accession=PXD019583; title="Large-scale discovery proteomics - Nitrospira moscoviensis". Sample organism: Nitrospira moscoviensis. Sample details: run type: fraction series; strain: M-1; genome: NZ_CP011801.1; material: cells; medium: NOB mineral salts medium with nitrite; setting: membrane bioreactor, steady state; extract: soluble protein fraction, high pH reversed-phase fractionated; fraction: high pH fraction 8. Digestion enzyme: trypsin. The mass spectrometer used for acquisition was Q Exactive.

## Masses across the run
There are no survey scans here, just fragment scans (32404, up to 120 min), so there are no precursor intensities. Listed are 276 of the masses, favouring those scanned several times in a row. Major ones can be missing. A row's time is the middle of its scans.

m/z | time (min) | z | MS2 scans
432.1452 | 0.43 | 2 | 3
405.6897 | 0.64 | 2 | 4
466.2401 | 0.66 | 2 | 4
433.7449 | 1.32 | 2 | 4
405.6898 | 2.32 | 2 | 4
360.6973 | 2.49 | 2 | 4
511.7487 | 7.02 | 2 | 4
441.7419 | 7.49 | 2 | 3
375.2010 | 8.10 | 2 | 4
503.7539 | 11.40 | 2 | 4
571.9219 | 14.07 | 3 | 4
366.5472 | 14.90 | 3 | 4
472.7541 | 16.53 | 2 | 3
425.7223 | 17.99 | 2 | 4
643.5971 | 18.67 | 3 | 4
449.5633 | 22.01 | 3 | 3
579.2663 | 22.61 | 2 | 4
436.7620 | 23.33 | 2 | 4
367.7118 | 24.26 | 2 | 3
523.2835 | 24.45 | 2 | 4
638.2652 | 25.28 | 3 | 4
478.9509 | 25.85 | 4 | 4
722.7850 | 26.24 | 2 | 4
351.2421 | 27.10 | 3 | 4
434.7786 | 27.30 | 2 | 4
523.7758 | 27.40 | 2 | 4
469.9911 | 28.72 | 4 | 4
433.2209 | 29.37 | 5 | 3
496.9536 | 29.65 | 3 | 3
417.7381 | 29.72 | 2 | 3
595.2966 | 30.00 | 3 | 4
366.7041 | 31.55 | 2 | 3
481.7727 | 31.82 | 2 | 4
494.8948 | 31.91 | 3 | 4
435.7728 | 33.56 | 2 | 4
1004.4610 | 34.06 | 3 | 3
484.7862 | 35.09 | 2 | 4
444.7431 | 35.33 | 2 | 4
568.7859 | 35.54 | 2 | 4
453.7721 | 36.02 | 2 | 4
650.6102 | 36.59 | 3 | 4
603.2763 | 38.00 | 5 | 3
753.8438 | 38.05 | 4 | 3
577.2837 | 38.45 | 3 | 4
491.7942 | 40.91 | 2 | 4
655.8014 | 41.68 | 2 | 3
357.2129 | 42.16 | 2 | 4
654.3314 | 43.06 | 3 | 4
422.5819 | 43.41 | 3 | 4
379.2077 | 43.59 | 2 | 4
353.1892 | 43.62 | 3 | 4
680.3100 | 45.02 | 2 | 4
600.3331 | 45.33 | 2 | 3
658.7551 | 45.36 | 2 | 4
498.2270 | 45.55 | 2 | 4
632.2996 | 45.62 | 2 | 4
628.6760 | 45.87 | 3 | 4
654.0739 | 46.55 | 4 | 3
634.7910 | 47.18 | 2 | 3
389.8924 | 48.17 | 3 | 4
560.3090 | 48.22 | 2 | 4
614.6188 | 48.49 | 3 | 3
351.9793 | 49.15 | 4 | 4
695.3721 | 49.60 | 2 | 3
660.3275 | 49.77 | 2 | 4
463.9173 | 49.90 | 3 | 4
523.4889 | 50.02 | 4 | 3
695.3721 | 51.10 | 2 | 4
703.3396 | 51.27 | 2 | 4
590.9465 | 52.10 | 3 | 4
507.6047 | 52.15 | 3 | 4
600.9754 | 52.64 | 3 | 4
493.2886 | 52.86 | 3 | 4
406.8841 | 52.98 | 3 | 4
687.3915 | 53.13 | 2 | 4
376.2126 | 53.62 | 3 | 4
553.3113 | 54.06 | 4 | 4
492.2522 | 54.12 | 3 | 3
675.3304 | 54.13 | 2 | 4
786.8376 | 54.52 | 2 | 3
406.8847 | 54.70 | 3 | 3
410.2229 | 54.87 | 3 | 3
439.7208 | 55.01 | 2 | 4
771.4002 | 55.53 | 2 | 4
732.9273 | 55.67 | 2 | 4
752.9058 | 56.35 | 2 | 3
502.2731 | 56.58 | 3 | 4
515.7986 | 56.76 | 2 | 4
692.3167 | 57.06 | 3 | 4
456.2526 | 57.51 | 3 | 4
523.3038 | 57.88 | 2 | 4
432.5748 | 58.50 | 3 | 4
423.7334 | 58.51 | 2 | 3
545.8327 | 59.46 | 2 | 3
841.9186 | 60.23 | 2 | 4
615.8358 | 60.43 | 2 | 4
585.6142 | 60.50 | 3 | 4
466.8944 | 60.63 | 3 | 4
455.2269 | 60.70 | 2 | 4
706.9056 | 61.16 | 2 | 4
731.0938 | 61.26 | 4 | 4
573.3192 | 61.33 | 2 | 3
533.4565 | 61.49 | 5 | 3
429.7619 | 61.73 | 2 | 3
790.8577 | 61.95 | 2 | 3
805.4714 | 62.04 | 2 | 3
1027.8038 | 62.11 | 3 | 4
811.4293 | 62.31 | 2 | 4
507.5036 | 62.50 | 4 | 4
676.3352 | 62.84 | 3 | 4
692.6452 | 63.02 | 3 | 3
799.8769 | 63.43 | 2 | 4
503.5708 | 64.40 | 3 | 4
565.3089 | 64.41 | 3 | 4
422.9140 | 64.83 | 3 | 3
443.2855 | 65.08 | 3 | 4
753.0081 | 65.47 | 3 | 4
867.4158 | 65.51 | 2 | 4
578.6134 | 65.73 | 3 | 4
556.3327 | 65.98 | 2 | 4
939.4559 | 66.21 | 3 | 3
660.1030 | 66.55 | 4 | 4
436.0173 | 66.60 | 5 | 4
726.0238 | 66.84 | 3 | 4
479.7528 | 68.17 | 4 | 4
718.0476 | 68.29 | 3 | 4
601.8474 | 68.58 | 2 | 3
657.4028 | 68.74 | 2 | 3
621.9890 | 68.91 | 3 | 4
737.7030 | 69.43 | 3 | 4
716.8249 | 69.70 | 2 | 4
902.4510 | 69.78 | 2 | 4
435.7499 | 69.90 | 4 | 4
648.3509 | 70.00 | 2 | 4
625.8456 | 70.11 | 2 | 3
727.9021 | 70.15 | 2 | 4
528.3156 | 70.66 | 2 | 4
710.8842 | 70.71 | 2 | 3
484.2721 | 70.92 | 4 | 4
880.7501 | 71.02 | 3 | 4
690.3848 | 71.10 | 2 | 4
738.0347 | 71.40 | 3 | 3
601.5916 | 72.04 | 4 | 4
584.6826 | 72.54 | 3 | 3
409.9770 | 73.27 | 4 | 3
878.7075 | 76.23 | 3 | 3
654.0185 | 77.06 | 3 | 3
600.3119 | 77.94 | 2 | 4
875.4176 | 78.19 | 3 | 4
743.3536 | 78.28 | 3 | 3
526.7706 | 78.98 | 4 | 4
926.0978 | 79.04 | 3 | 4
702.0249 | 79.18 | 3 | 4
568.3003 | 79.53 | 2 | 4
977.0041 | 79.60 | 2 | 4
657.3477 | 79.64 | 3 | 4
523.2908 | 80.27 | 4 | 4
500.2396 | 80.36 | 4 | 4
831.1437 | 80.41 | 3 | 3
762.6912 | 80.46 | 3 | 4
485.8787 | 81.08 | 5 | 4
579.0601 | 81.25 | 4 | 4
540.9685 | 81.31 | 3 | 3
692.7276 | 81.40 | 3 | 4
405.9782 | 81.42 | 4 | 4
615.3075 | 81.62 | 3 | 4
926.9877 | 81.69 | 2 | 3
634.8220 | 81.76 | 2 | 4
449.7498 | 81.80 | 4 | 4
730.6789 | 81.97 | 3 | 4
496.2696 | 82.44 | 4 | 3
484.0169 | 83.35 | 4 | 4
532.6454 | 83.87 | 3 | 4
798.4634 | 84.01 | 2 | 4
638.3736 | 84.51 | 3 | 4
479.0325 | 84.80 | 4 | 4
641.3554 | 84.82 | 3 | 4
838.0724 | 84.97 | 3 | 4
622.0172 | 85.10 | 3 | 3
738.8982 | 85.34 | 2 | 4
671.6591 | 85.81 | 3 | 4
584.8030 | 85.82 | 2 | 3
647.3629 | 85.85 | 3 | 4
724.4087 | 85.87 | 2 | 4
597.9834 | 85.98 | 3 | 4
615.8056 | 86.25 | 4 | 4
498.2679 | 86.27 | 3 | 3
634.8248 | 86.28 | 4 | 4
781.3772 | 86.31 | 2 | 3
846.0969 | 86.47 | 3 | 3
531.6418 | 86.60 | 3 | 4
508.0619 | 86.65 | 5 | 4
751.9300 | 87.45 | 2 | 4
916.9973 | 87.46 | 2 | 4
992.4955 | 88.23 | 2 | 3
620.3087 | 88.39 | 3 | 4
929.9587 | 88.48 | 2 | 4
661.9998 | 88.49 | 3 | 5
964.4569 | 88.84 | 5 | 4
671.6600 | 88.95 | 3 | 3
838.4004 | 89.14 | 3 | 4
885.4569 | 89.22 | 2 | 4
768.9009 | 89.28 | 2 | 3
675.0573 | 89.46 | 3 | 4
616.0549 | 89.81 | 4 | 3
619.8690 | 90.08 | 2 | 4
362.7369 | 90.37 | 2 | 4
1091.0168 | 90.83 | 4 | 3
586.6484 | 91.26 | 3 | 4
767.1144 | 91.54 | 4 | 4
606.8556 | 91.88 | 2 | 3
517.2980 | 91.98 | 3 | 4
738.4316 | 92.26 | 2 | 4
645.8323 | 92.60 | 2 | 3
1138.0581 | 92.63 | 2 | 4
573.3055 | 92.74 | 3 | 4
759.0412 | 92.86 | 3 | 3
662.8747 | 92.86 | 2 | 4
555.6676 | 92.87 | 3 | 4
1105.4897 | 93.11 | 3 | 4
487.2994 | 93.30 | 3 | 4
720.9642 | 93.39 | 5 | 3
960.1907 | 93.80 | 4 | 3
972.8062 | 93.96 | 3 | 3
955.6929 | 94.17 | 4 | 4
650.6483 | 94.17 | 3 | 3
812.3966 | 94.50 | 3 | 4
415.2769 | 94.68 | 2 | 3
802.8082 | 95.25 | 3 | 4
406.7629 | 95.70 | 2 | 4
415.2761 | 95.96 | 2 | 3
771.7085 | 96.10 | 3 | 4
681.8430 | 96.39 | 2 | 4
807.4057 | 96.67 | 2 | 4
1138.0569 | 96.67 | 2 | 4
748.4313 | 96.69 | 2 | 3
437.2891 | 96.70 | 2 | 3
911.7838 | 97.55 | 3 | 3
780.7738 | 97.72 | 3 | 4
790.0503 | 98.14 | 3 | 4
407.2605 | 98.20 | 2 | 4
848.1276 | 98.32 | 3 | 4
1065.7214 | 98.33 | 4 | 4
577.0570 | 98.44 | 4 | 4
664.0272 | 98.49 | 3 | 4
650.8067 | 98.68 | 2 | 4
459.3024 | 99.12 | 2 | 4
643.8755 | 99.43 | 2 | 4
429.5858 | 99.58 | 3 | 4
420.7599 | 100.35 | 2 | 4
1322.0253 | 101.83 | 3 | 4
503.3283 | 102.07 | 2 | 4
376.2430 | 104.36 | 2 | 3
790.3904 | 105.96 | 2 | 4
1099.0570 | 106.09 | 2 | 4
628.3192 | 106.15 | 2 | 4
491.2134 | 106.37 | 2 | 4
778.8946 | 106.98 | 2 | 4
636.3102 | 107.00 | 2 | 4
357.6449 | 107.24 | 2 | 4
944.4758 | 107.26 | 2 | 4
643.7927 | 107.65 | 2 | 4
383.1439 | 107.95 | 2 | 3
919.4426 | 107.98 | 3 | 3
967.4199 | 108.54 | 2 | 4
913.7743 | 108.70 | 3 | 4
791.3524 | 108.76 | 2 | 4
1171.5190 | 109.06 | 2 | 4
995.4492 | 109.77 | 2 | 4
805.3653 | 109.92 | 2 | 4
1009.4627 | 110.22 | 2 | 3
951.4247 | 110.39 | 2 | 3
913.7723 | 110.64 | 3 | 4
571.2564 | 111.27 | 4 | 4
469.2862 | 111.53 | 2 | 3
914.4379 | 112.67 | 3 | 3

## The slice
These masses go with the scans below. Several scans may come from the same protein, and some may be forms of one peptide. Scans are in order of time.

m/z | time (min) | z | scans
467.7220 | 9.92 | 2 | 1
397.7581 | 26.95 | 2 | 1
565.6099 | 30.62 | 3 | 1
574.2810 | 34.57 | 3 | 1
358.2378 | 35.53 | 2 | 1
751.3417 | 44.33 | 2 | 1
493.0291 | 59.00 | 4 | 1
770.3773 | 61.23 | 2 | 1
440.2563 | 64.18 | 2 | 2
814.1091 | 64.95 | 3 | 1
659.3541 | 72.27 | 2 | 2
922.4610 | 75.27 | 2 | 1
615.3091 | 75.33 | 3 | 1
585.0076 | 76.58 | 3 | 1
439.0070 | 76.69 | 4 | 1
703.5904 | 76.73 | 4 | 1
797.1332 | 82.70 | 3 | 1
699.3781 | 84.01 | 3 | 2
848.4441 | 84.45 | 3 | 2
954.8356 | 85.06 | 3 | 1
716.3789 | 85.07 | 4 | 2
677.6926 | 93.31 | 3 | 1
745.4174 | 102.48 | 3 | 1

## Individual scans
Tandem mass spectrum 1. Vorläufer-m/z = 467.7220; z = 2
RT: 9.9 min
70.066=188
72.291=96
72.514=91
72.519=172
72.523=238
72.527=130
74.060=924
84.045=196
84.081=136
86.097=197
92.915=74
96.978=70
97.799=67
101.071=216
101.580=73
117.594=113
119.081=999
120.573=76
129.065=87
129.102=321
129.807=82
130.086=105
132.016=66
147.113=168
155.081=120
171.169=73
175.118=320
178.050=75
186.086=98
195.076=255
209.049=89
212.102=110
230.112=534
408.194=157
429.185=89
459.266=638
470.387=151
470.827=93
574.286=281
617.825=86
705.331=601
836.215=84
Labelled peaks: a1 (74.060); y4 (459.266); y6 (705.331); b2 (230.112); y1 (175.118); y5 (574.286); Imm-Q (101.071); Imm-Q-NH3 (84.045); y7-H2O++ (408.194); b2-H2O (212.102); internal GQ (186.086)
Proposed peptides:
1. TQMDGQVR | 0.99
Protein: Rhodanese domain-containing protein (NITMOv2_1005, A0A0K2GA36)

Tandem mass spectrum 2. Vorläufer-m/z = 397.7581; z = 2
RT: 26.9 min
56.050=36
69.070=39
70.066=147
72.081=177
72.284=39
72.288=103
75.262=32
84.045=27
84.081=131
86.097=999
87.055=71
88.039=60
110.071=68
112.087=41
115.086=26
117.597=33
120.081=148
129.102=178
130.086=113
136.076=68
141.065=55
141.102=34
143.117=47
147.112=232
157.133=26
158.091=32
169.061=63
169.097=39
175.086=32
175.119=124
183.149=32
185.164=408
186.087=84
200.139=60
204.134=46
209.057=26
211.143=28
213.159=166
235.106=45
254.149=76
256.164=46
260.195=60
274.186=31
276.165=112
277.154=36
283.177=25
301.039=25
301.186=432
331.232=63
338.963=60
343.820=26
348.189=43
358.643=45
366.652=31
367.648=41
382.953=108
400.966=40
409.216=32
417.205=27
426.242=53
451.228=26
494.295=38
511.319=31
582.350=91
Labelled peaks: Imm-L/I (86.097); y3 (301.186); a2 (185.164); y1 (147.112); y1-H2O (129.102); Imm-V (72.081); b2 (213.159); Imm-P (70.066); Imm-K-NH3 (84.081); y1-NH3 (130.086); y5++ (256.164); y2 (204.134); internal AP (169.097); y5-NH3 (494.295); internal AP-CO (141.102); internal PL-CO (183.149); y5 (511.319); internal PL (211.143); y3-H2O (283.177)
Proposed peptides:
1. IVAPLPGK | 0.98
Protein: DNA translocase FtsK 2 (ftsK, A0A0K2G7I9)

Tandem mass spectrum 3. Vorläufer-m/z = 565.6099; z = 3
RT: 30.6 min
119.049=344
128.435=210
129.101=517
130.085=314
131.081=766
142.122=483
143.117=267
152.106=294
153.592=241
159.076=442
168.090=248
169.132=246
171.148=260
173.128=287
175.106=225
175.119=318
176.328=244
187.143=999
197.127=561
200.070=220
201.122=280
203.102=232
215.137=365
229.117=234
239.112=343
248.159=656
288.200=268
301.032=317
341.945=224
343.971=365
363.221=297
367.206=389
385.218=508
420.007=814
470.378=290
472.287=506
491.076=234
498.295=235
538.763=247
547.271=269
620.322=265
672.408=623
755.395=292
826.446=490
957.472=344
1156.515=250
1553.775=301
Labelled peaks: a2 (187.143); y2 (248.159); b2-H2O (197.127); y1-H2O (129.101); y3 (385.218); y8 (826.446); y3-H2O (367.206); b2 (215.137); y9 (957.472); y1-NH3 (130.085); y7 (755.395); y10-H2O++ (538.763); y4 (498.295)
Proposed peptides:
1. LTEGAEHMAAGELHTK | 0.90
Protein: histidine kinase (NITMOv2_4540, A0A0K2GJ87)

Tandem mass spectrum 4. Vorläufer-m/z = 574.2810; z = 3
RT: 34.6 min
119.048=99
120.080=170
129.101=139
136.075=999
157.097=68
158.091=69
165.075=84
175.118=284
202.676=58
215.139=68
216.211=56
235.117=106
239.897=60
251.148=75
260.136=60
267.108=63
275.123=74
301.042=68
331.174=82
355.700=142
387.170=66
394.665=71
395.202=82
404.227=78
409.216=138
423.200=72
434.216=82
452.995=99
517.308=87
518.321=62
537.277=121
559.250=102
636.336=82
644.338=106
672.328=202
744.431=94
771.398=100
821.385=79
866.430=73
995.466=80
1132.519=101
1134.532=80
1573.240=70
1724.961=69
Labelled peaks: y1 (175.118); b6 (672.328); a6 (644.338); b5 (559.250); b7 (771.398); y4 (434.216); y8 (821.385); y1-NH3 (158.091)
Proposed peptides:
1. TRDEGIVEGTTQGMAR | 0.90
Protein: Cell shape-determining protein MreC (NITMOv2_0869, A0A0K2G8W5)

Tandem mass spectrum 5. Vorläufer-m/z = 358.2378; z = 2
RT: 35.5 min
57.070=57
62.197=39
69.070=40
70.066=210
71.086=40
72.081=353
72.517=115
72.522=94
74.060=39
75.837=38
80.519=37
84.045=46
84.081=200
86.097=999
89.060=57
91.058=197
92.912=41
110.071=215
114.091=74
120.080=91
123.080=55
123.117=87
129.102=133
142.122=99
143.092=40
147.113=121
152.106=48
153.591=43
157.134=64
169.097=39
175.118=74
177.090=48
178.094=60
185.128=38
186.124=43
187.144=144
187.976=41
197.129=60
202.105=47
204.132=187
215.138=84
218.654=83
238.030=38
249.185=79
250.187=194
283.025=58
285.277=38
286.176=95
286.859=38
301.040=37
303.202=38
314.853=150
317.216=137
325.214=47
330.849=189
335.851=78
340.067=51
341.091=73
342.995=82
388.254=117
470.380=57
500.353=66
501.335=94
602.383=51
Labelled peaks: Imm-L/I (86.097); Imm-K-NH3 (84.081); y2 (204.132); a2 (187.144); y3 (317.216); y1-H2O (129.102); y1 (147.113); y4 (388.254); internal TLA (286.176); y5 (501.335); b2 (215.138); b2-H2O (197.129); y6 (602.383); y2-H2O (186.124); Imm-T (74.060)
Proposed peptides:
1. LTLALGK | 0.65
2. LTIALGK | 0.35
Protein: DNA translocase FtsK 2 (ftsK, A0A0K2G7I9)

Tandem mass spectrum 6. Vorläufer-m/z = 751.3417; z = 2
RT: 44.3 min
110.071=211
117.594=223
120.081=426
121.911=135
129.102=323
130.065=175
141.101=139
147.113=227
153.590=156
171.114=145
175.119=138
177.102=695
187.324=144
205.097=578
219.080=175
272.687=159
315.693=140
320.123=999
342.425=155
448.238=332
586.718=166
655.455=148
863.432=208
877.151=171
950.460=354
Labelled peaks: b3 (320.123); a2 (177.102); b2 (205.097); Imm-F (120.081); y10 (950.460); y4 (448.238); y1-H2O (129.102); y1 (147.113); y9 (863.432)
Proposed peptides:
1. GFDMTSGSATVTAEK | 0.90
Protein: Rhodanese domain-containing protein (NITMOv2_1005, A0A0K2GA36)

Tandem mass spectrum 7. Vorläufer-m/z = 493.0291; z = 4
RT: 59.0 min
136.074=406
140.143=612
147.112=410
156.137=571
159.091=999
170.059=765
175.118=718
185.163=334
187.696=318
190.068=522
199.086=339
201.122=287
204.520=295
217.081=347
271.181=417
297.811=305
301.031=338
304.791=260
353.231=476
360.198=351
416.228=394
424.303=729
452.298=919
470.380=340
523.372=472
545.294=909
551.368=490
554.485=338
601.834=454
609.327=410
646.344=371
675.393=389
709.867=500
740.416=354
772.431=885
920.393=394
Labelled peaks: b4 (452.298); y9++ (545.294); a4 (424.303); y1 (175.118); y12++ (709.867); b5 (551.368); b3 (353.231); a5 (523.372); y10++ (601.834); y4++ (271.181); Imm-Y (136.074)
Proposed peptides:
1. RPVVVTDLAQYADRPIR | 0.90
Protein: histidine kinase (NITMOv2_4540, A0A0K2GJ87)

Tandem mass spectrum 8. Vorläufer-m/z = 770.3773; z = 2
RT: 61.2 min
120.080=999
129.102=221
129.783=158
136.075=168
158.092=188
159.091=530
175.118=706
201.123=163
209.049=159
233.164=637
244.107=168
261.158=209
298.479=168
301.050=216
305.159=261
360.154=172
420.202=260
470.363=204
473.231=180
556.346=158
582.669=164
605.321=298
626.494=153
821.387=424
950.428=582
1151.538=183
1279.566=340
Labelled peaks: Imm-F (120.080); y1 (175.118); a2 (233.164); y8 (950.428); y7 (821.387); y5 (605.321); b2 (261.158); y1-NH3 (158.092); b4-H2O (473.231); internal TV (201.123)
Proposed peptides:
1. LFETVESESETLR | 0.90
Protein: histidine kinase (NITMOv2_4540, A0A0K2GJ87)

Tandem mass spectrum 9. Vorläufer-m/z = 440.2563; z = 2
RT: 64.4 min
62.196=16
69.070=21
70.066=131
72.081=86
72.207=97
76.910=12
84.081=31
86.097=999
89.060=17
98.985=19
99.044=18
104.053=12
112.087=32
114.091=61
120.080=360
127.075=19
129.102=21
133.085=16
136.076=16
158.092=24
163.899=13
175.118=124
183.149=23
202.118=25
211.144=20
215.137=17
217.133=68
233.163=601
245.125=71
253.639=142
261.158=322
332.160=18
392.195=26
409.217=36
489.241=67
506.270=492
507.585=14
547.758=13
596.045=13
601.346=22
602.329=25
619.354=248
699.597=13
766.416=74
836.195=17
Labelled peaks: Imm-L/I (86.097); a2 (233.163); y4 (506.270); Imm-F (120.080); b2 (261.158); y5 (619.354); y4++ (253.639); Imm-P (70.066); y1 (175.118); y6 (766.416); y2-NH3 (245.125); y4-NH3 (489.241); y3 (409.217); Imm-R-NH3 (112.087); y3-NH3 (392.195); y5-NH3 (602.329); y1-NH3 (158.092); internal LP-CO (183.149); y5-H2O (601.346); internal LP (211.144); internal PFS (332.160)
Proposed peptides:
1. IFLPFSR | 0.99
Protein: histidine kinase (NITMOv2_4540, A0A0K2GJ87)

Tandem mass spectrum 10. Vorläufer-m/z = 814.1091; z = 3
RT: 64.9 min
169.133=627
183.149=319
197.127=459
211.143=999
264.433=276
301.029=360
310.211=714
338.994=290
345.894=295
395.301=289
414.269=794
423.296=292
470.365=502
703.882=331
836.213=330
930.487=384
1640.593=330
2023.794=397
Labelled peaks: b2 (211.143); y4 (414.269); b3 (310.211); internal PV-CO (169.133); internal PV (197.127); y20++ (930.487); a2 (183.149); b4 (423.296); a4 (395.301)
Proposed peptides:
1. LPVLSAPAGQTELHGDAVAGAAPGLK | 0.60
Protein: histidine kinase (NITMOv2_4540, A0A0K2GJ87), if the peptide is right

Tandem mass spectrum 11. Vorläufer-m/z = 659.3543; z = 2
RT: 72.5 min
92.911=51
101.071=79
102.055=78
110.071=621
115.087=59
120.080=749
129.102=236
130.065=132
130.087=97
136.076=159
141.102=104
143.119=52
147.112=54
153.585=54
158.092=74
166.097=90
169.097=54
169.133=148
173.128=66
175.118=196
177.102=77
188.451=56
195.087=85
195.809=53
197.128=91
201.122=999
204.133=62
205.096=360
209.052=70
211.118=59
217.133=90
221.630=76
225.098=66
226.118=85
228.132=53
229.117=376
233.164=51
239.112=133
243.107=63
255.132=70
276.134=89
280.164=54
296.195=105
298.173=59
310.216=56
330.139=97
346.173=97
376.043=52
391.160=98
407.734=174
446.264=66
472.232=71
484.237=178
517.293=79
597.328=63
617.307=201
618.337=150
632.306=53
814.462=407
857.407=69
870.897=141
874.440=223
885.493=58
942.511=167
Labelled peaks: a2 (201.122); Imm-F (120.080); y8 (814.462); b2 (229.117); y1-H2O (129.102); internal PVTAD (484.237); y8++ (407.734); y10 (942.511); y6 (618.337); y1-NH3 (130.087); internal FGA (276.134); internal GAP (226.118); y5 (517.293); y4 (446.264); internal PVT (298.173); y9 (885.493); y1 (147.112); internal PVT-H2O (280.164)
Proposed peptides:
1. DIFGAPVTADLAK | 0.99
Protein: DNA translocase FtsK 2 (ftsK, A0A0K2G7I9)

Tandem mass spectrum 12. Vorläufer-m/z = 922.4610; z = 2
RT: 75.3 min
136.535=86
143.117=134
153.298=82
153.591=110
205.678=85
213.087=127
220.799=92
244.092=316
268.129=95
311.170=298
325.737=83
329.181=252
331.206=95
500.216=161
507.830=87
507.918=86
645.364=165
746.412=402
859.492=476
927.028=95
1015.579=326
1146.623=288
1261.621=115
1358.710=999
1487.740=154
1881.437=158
Labelled peaks: y14 (1358.710); y9 (859.492); y8 (746.412); y11 (1015.579); b3 (244.092); y12 (1146.623); y7 (645.364); internal PDMGV (500.216); y15 (1487.740); internal PD (213.087); y3 (331.206)
Proposed peptides:
1. ADGIEPDMGVITSAGVVGR | 0.99
Protein: Cell shape-determining protein MreC (NITMOv2_0869, A0A0K2G8W5)

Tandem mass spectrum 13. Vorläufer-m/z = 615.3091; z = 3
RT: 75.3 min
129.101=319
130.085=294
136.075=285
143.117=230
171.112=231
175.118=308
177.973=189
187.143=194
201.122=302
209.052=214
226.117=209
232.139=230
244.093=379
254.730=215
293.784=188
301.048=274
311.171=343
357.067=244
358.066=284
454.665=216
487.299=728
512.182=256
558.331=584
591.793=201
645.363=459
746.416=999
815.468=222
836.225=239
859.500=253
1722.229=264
The same neutral mass as scan 12, in a different charge state and at about the same time. Shared peaks include that scan's b3, y7, y8 and y9.
Labelled peaks: y8 (746.416); y5 (487.299); y6 (558.331); y7 (645.363); b3 (244.093); y1 (175.118); y9 (859.500); internal GI (171.112); y2 (232.139); internal GI-CO (143.117)
Proposed peptides:
1. ADGIEPDMGVITSAGVVGR | 0.90
Protein: Cell shape-determining protein MreC (NITMOv2_0869, A0A0K2G8W5)

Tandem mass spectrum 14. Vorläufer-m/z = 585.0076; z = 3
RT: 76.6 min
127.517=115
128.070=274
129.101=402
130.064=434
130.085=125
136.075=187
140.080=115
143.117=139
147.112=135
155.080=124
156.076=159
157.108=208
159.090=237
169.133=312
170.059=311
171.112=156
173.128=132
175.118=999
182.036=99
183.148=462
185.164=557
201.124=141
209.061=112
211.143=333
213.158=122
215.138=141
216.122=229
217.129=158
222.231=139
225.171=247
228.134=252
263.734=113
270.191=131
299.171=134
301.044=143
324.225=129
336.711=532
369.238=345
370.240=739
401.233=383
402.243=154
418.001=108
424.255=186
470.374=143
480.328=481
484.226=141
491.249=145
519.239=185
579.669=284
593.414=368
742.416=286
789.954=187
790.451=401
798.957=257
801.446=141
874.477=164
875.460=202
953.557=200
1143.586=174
Labelled peaks: y1 (175.118); y5++ (336.711); b4 (480.328); y13-NH3++ (790.451); y6++ (401.233); b5 (593.414); y12++ (742.416); y13++ (798.957); y1-H2O (157.108); b13++ (789.954); y9-NH3 (1143.586); y6 (801.446); b2 (270.191); internal LPI (324.225)
Proposed peptides:
1. RLPILPFDELRLDR | 0.99
Protein: Rhodanese domain-containing protein (NITMOv2_1005, A0A0K2GA36)

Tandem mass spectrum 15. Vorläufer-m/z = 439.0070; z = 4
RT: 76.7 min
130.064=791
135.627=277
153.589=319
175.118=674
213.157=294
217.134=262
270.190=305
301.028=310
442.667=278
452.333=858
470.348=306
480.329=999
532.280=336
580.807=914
Same neutral mass as scan 14, at another charge and at about the same time. Shared peaks include that scan's b2, b4 and y1.
Labelled peaks: b4 (480.329); y9++ (580.807); a4 (452.333); y1 (175.118); y8++ (532.280); b2 (270.190)
Proposed peptides:
1. RLPILPFDELRLDR | 0.90
Protein: Rhodanese domain-containing protein (NITMOv2_1005, A0A0K2GA36)

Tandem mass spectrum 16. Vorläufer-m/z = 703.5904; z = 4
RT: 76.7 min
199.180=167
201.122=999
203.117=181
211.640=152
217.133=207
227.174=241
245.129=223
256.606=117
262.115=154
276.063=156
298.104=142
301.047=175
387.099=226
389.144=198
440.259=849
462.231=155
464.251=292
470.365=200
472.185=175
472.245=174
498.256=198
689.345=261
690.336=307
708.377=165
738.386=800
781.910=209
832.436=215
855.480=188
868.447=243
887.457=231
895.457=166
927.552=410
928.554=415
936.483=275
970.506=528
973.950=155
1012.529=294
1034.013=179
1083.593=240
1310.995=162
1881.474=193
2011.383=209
Labelled peaks: a2 (201.122); y4 (440.259); y13++ (738.386); y8 (970.506); y9 (1083.593); y15++ (832.436); y14++ (781.910); internal C(+57.02)DL (389.144); y7 (855.480); y20++ (1034.013); internal FGG (262.115)
Proposed peptides:
1. DIQC(+57.02)DLFGGAATSPGTHIDWTKPPAR | 0.90
Protein: Rhodanese domain-containing protein (NITMOv2_1005, A0A0K2GA36)

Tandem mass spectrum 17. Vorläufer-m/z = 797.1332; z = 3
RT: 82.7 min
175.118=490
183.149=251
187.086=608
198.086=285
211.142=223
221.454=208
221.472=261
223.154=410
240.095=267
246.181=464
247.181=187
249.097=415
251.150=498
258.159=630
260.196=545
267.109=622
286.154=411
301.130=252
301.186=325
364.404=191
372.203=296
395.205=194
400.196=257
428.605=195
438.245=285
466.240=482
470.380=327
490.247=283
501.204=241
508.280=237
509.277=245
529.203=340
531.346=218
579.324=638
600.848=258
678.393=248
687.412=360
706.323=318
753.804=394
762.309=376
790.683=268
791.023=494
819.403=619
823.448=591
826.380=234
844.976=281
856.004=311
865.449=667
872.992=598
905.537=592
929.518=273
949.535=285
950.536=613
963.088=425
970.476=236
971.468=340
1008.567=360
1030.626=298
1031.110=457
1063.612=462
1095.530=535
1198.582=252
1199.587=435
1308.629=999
Labelled peaks: b6 (579.324); b17++ (872.992); y17++ (905.537); b16++ (823.448); y2 (260.196); b5 (466.240); b20++ (1008.567); y16++ (856.004); y19++ (1030.626); a5 (438.245); b3-H2O (198.086); b18++ (929.518); b7 (678.393); y5 (531.346); internal SGIH (395.205)
Proposed peptides:
1. ASGIHLVLATQRPSVDVLTGLIK via the M+1 peak | 0.90
Protein: DNA translocase FtsK 2 (ftsK, A0A0K2G7I9)

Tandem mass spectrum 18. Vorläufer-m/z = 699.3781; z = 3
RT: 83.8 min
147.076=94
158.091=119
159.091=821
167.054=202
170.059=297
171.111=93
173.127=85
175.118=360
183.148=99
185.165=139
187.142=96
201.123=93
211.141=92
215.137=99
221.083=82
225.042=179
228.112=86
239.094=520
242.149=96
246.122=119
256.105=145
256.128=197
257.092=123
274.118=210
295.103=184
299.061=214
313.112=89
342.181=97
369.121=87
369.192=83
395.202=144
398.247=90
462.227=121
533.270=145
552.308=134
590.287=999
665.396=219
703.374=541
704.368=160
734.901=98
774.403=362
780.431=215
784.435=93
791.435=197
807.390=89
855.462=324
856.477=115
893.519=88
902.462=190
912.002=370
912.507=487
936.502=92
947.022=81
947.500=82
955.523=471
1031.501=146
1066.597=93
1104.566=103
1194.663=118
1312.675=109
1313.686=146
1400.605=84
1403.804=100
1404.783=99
Labelled peaks: y6 (590.287); Imm-W (159.091); y7 (703.374); y17++ M+1 (912.507); y18++ (955.523); y17++ (912.002); y8 (774.403); y1 (175.118); y16++ (855.462); b2 (274.118); y15++ (791.435); y9 (902.462); y10 (1031.501); y13 M+1 (1313.686); b2-H2O (256.105); y5 (533.270); y4 (462.227); a2 (246.122); y1-NH3 (158.091); b10 (1194.663); y13 (1312.675); y14++ (734.901); internal IQ (242.149); internal SI (201.123); internal LG (171.111); b6 (784.435); internal QLR (398.247); internal SI-CO (173.127); b3-H2O (369.192); y18-NH3++ (947.022)
Proposed peptides:
1. WSIQLRPALEQALGATGER | 0.99
Protein: histidine kinase (NITMOv2_4540, A0A0K2GJ87)

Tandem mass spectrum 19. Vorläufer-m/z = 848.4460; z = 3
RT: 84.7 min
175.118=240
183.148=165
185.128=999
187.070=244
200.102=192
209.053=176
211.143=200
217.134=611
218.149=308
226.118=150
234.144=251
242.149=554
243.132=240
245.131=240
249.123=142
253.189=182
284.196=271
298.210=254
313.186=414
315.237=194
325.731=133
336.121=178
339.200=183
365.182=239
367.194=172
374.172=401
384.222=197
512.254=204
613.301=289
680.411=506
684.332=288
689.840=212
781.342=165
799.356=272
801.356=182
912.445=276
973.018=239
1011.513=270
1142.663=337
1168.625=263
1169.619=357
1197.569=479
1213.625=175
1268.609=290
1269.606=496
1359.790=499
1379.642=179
Labelled peaks: a2 (217.134); y12++ (680.411); y12 (1359.790); b3 (374.172); y2 (218.149); b2 (245.131)
Proposed peptides:
1. MLEFQSYDGIPHLLRPVITDAK | 0.60
Protein: DNA translocase FtsK 2 (ftsK, A0A0K2G7I9), if the peptide is right
Apparently also in the isolation window: IALQAGEVIDATFMSK [z=2] - b2 (185.128); y2 (234.144); b3 (298.210); y3 (365.182); y4 (512.254); y5 (613.301); y6 (684.332); y7 (799.356); y8 (912.445); y9 (1011.513); y11 (1197.569); y12 (1268.609)

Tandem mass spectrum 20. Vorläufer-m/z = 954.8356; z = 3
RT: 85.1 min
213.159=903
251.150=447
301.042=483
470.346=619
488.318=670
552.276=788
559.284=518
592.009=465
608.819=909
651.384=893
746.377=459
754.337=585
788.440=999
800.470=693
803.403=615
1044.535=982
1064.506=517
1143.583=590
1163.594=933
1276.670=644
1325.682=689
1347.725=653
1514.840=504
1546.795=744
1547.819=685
Labelled peaks: y6 (788.440); y9 (1163.594); b11++ (608.819); b2 (213.159); y5 (651.384); b10++ (552.276); y13 (1546.795); y4 (488.318); y11 (1347.725); y10 (1276.670); internal HL (251.150)
Proposed peptides:
1. VITEADSHLHLVAQALNNFHYTVLR via the M+1 peak | 0.90
Protein: Rhodanese domain-containing protein (NITMOv2_1005, A0A0K2GA36)

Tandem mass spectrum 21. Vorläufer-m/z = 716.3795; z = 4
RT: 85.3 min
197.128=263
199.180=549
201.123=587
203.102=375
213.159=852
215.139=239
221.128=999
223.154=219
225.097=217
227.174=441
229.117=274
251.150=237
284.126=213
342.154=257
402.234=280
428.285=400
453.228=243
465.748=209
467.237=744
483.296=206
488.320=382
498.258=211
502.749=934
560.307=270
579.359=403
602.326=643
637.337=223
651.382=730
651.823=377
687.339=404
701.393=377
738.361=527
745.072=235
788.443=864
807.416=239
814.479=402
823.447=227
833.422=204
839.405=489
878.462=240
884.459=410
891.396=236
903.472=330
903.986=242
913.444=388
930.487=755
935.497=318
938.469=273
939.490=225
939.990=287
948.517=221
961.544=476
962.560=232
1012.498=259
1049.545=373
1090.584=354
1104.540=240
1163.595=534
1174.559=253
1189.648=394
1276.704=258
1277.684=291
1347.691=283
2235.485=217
Labelled peaks: y6 (788.443); b2 (213.159); y5 (651.382); y9 (1163.595); y4 (488.320); y8 (1049.545); y19+++ (745.072); y14++ (823.447); y16++ (948.517)
Proposed peptides:
1. VITEADSHLHLVAQALNNFHYTVLR via the M+1 peak | 0.99
Protein: Rhodanese domain-containing protein (NITMOv2_1005, A0A0K2GA36)

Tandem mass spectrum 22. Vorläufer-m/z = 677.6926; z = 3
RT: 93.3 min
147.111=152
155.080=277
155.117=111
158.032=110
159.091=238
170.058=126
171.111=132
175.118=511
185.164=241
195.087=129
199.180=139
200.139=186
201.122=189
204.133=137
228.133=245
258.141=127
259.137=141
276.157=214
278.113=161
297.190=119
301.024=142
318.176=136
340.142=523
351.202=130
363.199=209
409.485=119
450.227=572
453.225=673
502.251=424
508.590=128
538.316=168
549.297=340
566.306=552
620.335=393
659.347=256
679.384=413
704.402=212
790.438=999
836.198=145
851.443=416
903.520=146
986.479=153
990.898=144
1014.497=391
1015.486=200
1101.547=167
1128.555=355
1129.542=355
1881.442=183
Labelled peaks: y8 (790.438); b4 (453.225); y4 (450.227); b5 (566.306); b3 (340.142); y1 (175.118); b8 (851.443); b6 (679.384); y6 (620.335); b9 (1014.497); b10 (1128.555); y5 (549.297); y7-H2O (659.347); internal NL (228.133); y3 (363.199); internal NL-CO (200.139); a5 (538.316); internal YN (278.113); y9 (903.520); y2-NH3 (259.137); internal LG (171.111); internal AVS (258.141)
Proposed peptides:
1. AMHLIIDGYNLLGAVSSTR | 0.99
Protein: NYN domain-containing protein (NITMOv2_3463, A0A0K2GFW7)

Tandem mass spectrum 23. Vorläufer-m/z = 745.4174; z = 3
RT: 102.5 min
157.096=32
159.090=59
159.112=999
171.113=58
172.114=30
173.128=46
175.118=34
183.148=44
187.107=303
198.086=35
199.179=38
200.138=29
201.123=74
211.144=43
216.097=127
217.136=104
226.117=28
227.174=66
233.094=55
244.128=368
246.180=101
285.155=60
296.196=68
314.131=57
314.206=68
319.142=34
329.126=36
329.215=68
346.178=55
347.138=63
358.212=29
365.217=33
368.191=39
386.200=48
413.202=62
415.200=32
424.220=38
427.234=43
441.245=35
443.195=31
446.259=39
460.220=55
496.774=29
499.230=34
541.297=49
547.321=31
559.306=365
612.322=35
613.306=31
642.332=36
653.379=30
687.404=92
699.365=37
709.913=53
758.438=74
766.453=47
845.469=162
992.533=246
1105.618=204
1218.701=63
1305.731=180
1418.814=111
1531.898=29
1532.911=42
Labelled peaks: a2 (159.112); b3 (244.128); y5 (559.306); b2 (187.107); y9 (992.533); y10 (1105.618); y12 (1305.731); y8 (845.469); internal NT (216.097); y13 (1418.814); y2 (246.180); y6 (687.404); internal LS (201.123); y7 (758.438); internal LLS (314.206); internal LLS-H2O (296.196); internal LL (227.174); internal NTM (347.138); y11 (1218.701); internal PSEV (413.202); internal GLN (285.155); internal GL (171.113); internal PSE (314.131); internal TML (346.178); internal LNTM (460.220); internal TM (233.094); y13++ (709.913); y5-H2O (541.297); internal GLNT (386.200); y14++ (766.453); internal LS-CO (173.128); y14 M+1 (1532.911); internal LL-CO (199.179); internal NTM-H2O (329.126); internal NT-H2O (198.086); internal VG (157.096); y12++ (653.379); internal MLL (358.212); y14 (1531.898); y9++ (496.774); internal AK (200.138); b3-H2O (226.117)
Proposed peptides:
1. SVGLNTMLLSILFSAKPSEVK | 0.99
Protein: DNA translocase FtsK 2 (ftsK, A0A0K2G7I9)

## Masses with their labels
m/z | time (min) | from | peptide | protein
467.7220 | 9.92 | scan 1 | TQMDGQVR | Rhodanese domain-containing protein (A0A0K2GA36)
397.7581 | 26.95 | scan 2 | IVAPLPGK | ftsK
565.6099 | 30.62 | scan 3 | LTEGAEHMAAGELHTK | histidine kinase (A0A0K2GJ87)
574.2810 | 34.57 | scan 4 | TRDEGIVEGTTQGMAR | Cell shape-determining protein MreC (A0A0K2G8W5)
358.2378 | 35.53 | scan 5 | LTLALGK (I or L uncertain) | ftsK
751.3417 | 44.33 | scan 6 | GFDMTSGSATVTAEK | Rhodanese domain-containing protein (A0A0K2GA36)
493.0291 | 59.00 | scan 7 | RPVVVTDLAQYADRPIR | histidine kinase (A0A0K2GJ87)
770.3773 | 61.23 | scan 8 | LFETVESESETLR | histidine kinase (A0A0K2GJ87)
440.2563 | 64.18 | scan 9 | IFLPFSR | histidine kinase (A0A0K2GJ87)
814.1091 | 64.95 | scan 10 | LPVLSAPAGQTELHGDAVAGAAPGLK (uncertain) | histidine kinase (A0A0K2GJ87), if the peptide is right
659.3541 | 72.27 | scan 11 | DIFGAPVTADLAK | ftsK
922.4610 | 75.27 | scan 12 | ADGIEPDMGVITSAGVVGR | Cell shape-determining protein MreC (A0A0K2G8W5)
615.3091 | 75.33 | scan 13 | ADGIEPDMGVITSAGVVGR | Cell shape-determining protein MreC (A0A0K2G8W5)
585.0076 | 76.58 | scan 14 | RLPILPFDELRLDR | Rhodanese domain-containing protein (A0A0K2GA36)
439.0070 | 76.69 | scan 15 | RLPILPFDELRLDR | Rhodanese domain-containing protein (A0A0K2GA36)
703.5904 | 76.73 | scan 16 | DIQC(+57.02)DLFGGAATSPGTHIDWTKPPAR | Rhodanese domain-containing protein (A0A0K2GA36)
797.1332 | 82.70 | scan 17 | ASGIHLVLATQRPSVDVLTGLIK via the M+1 peak | ftsK
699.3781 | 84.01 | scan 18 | WSIQLRPALEQALGATGER | histidine kinase (A0A0K2GJ87)
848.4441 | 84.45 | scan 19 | MLEFQSYDGIPHLLRPVITDAK (uncertain) | ftsK, if the peptide is right
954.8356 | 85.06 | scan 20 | VITEADSHLHLVAQALNNFHYTVLR via the M+1 peak | Rhodanese domain-containing protein (A0A0K2GA36)
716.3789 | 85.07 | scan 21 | VITEADSHLHLVAQALNNFHYTVLR via the M+1 peak | Rhodanese domain-containing protein (A0A0K2GA36)
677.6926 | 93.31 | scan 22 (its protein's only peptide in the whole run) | AMHLIIDGYNLLGAVSSTR | NYN domain-containing protein (A0A0K2GFW7) (rests on one peptide)
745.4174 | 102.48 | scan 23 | SVGLNTMLLSILFSAKPSEVK | ftsK

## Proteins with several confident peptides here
- Scans 1, 6, 14, 15, 16, 20 and 21: 5 peptides of Rhodanese domain-containing protein (NITMOv2_1005, A0A0K2GA36). These scans cover residues 142-155, 294-301, 659-673, 743-768 and 836-860 of its 933 residues.
- Scans 2, 5, 11, 17 and 23: 5 peptides of DNA translocase FtsK 2 (ftsK, A0A0K2G7I9). These scans cover residues 381-388, 421-440, 455-475 and 627-649 of its 809 residues. Scan 19 may belong here too.
- Scans 3, 7, 8, 9 and 18: 5 peptides of histidine kinase (NITMOv2_4540, A0A0K2GJ87). These scans cover residues 129-147, 217-232, 346-362, 422-434 and 607-613 of its 685 residues. Scan 10 may belong here too.
- Scans 4, 12 and 13: 2 peptides of Cell shape-determining protein MreC (NITMOv2_0869, A0A0K2G8W5). These scans cover residues 145-163 and 191-206 of its 292 residues.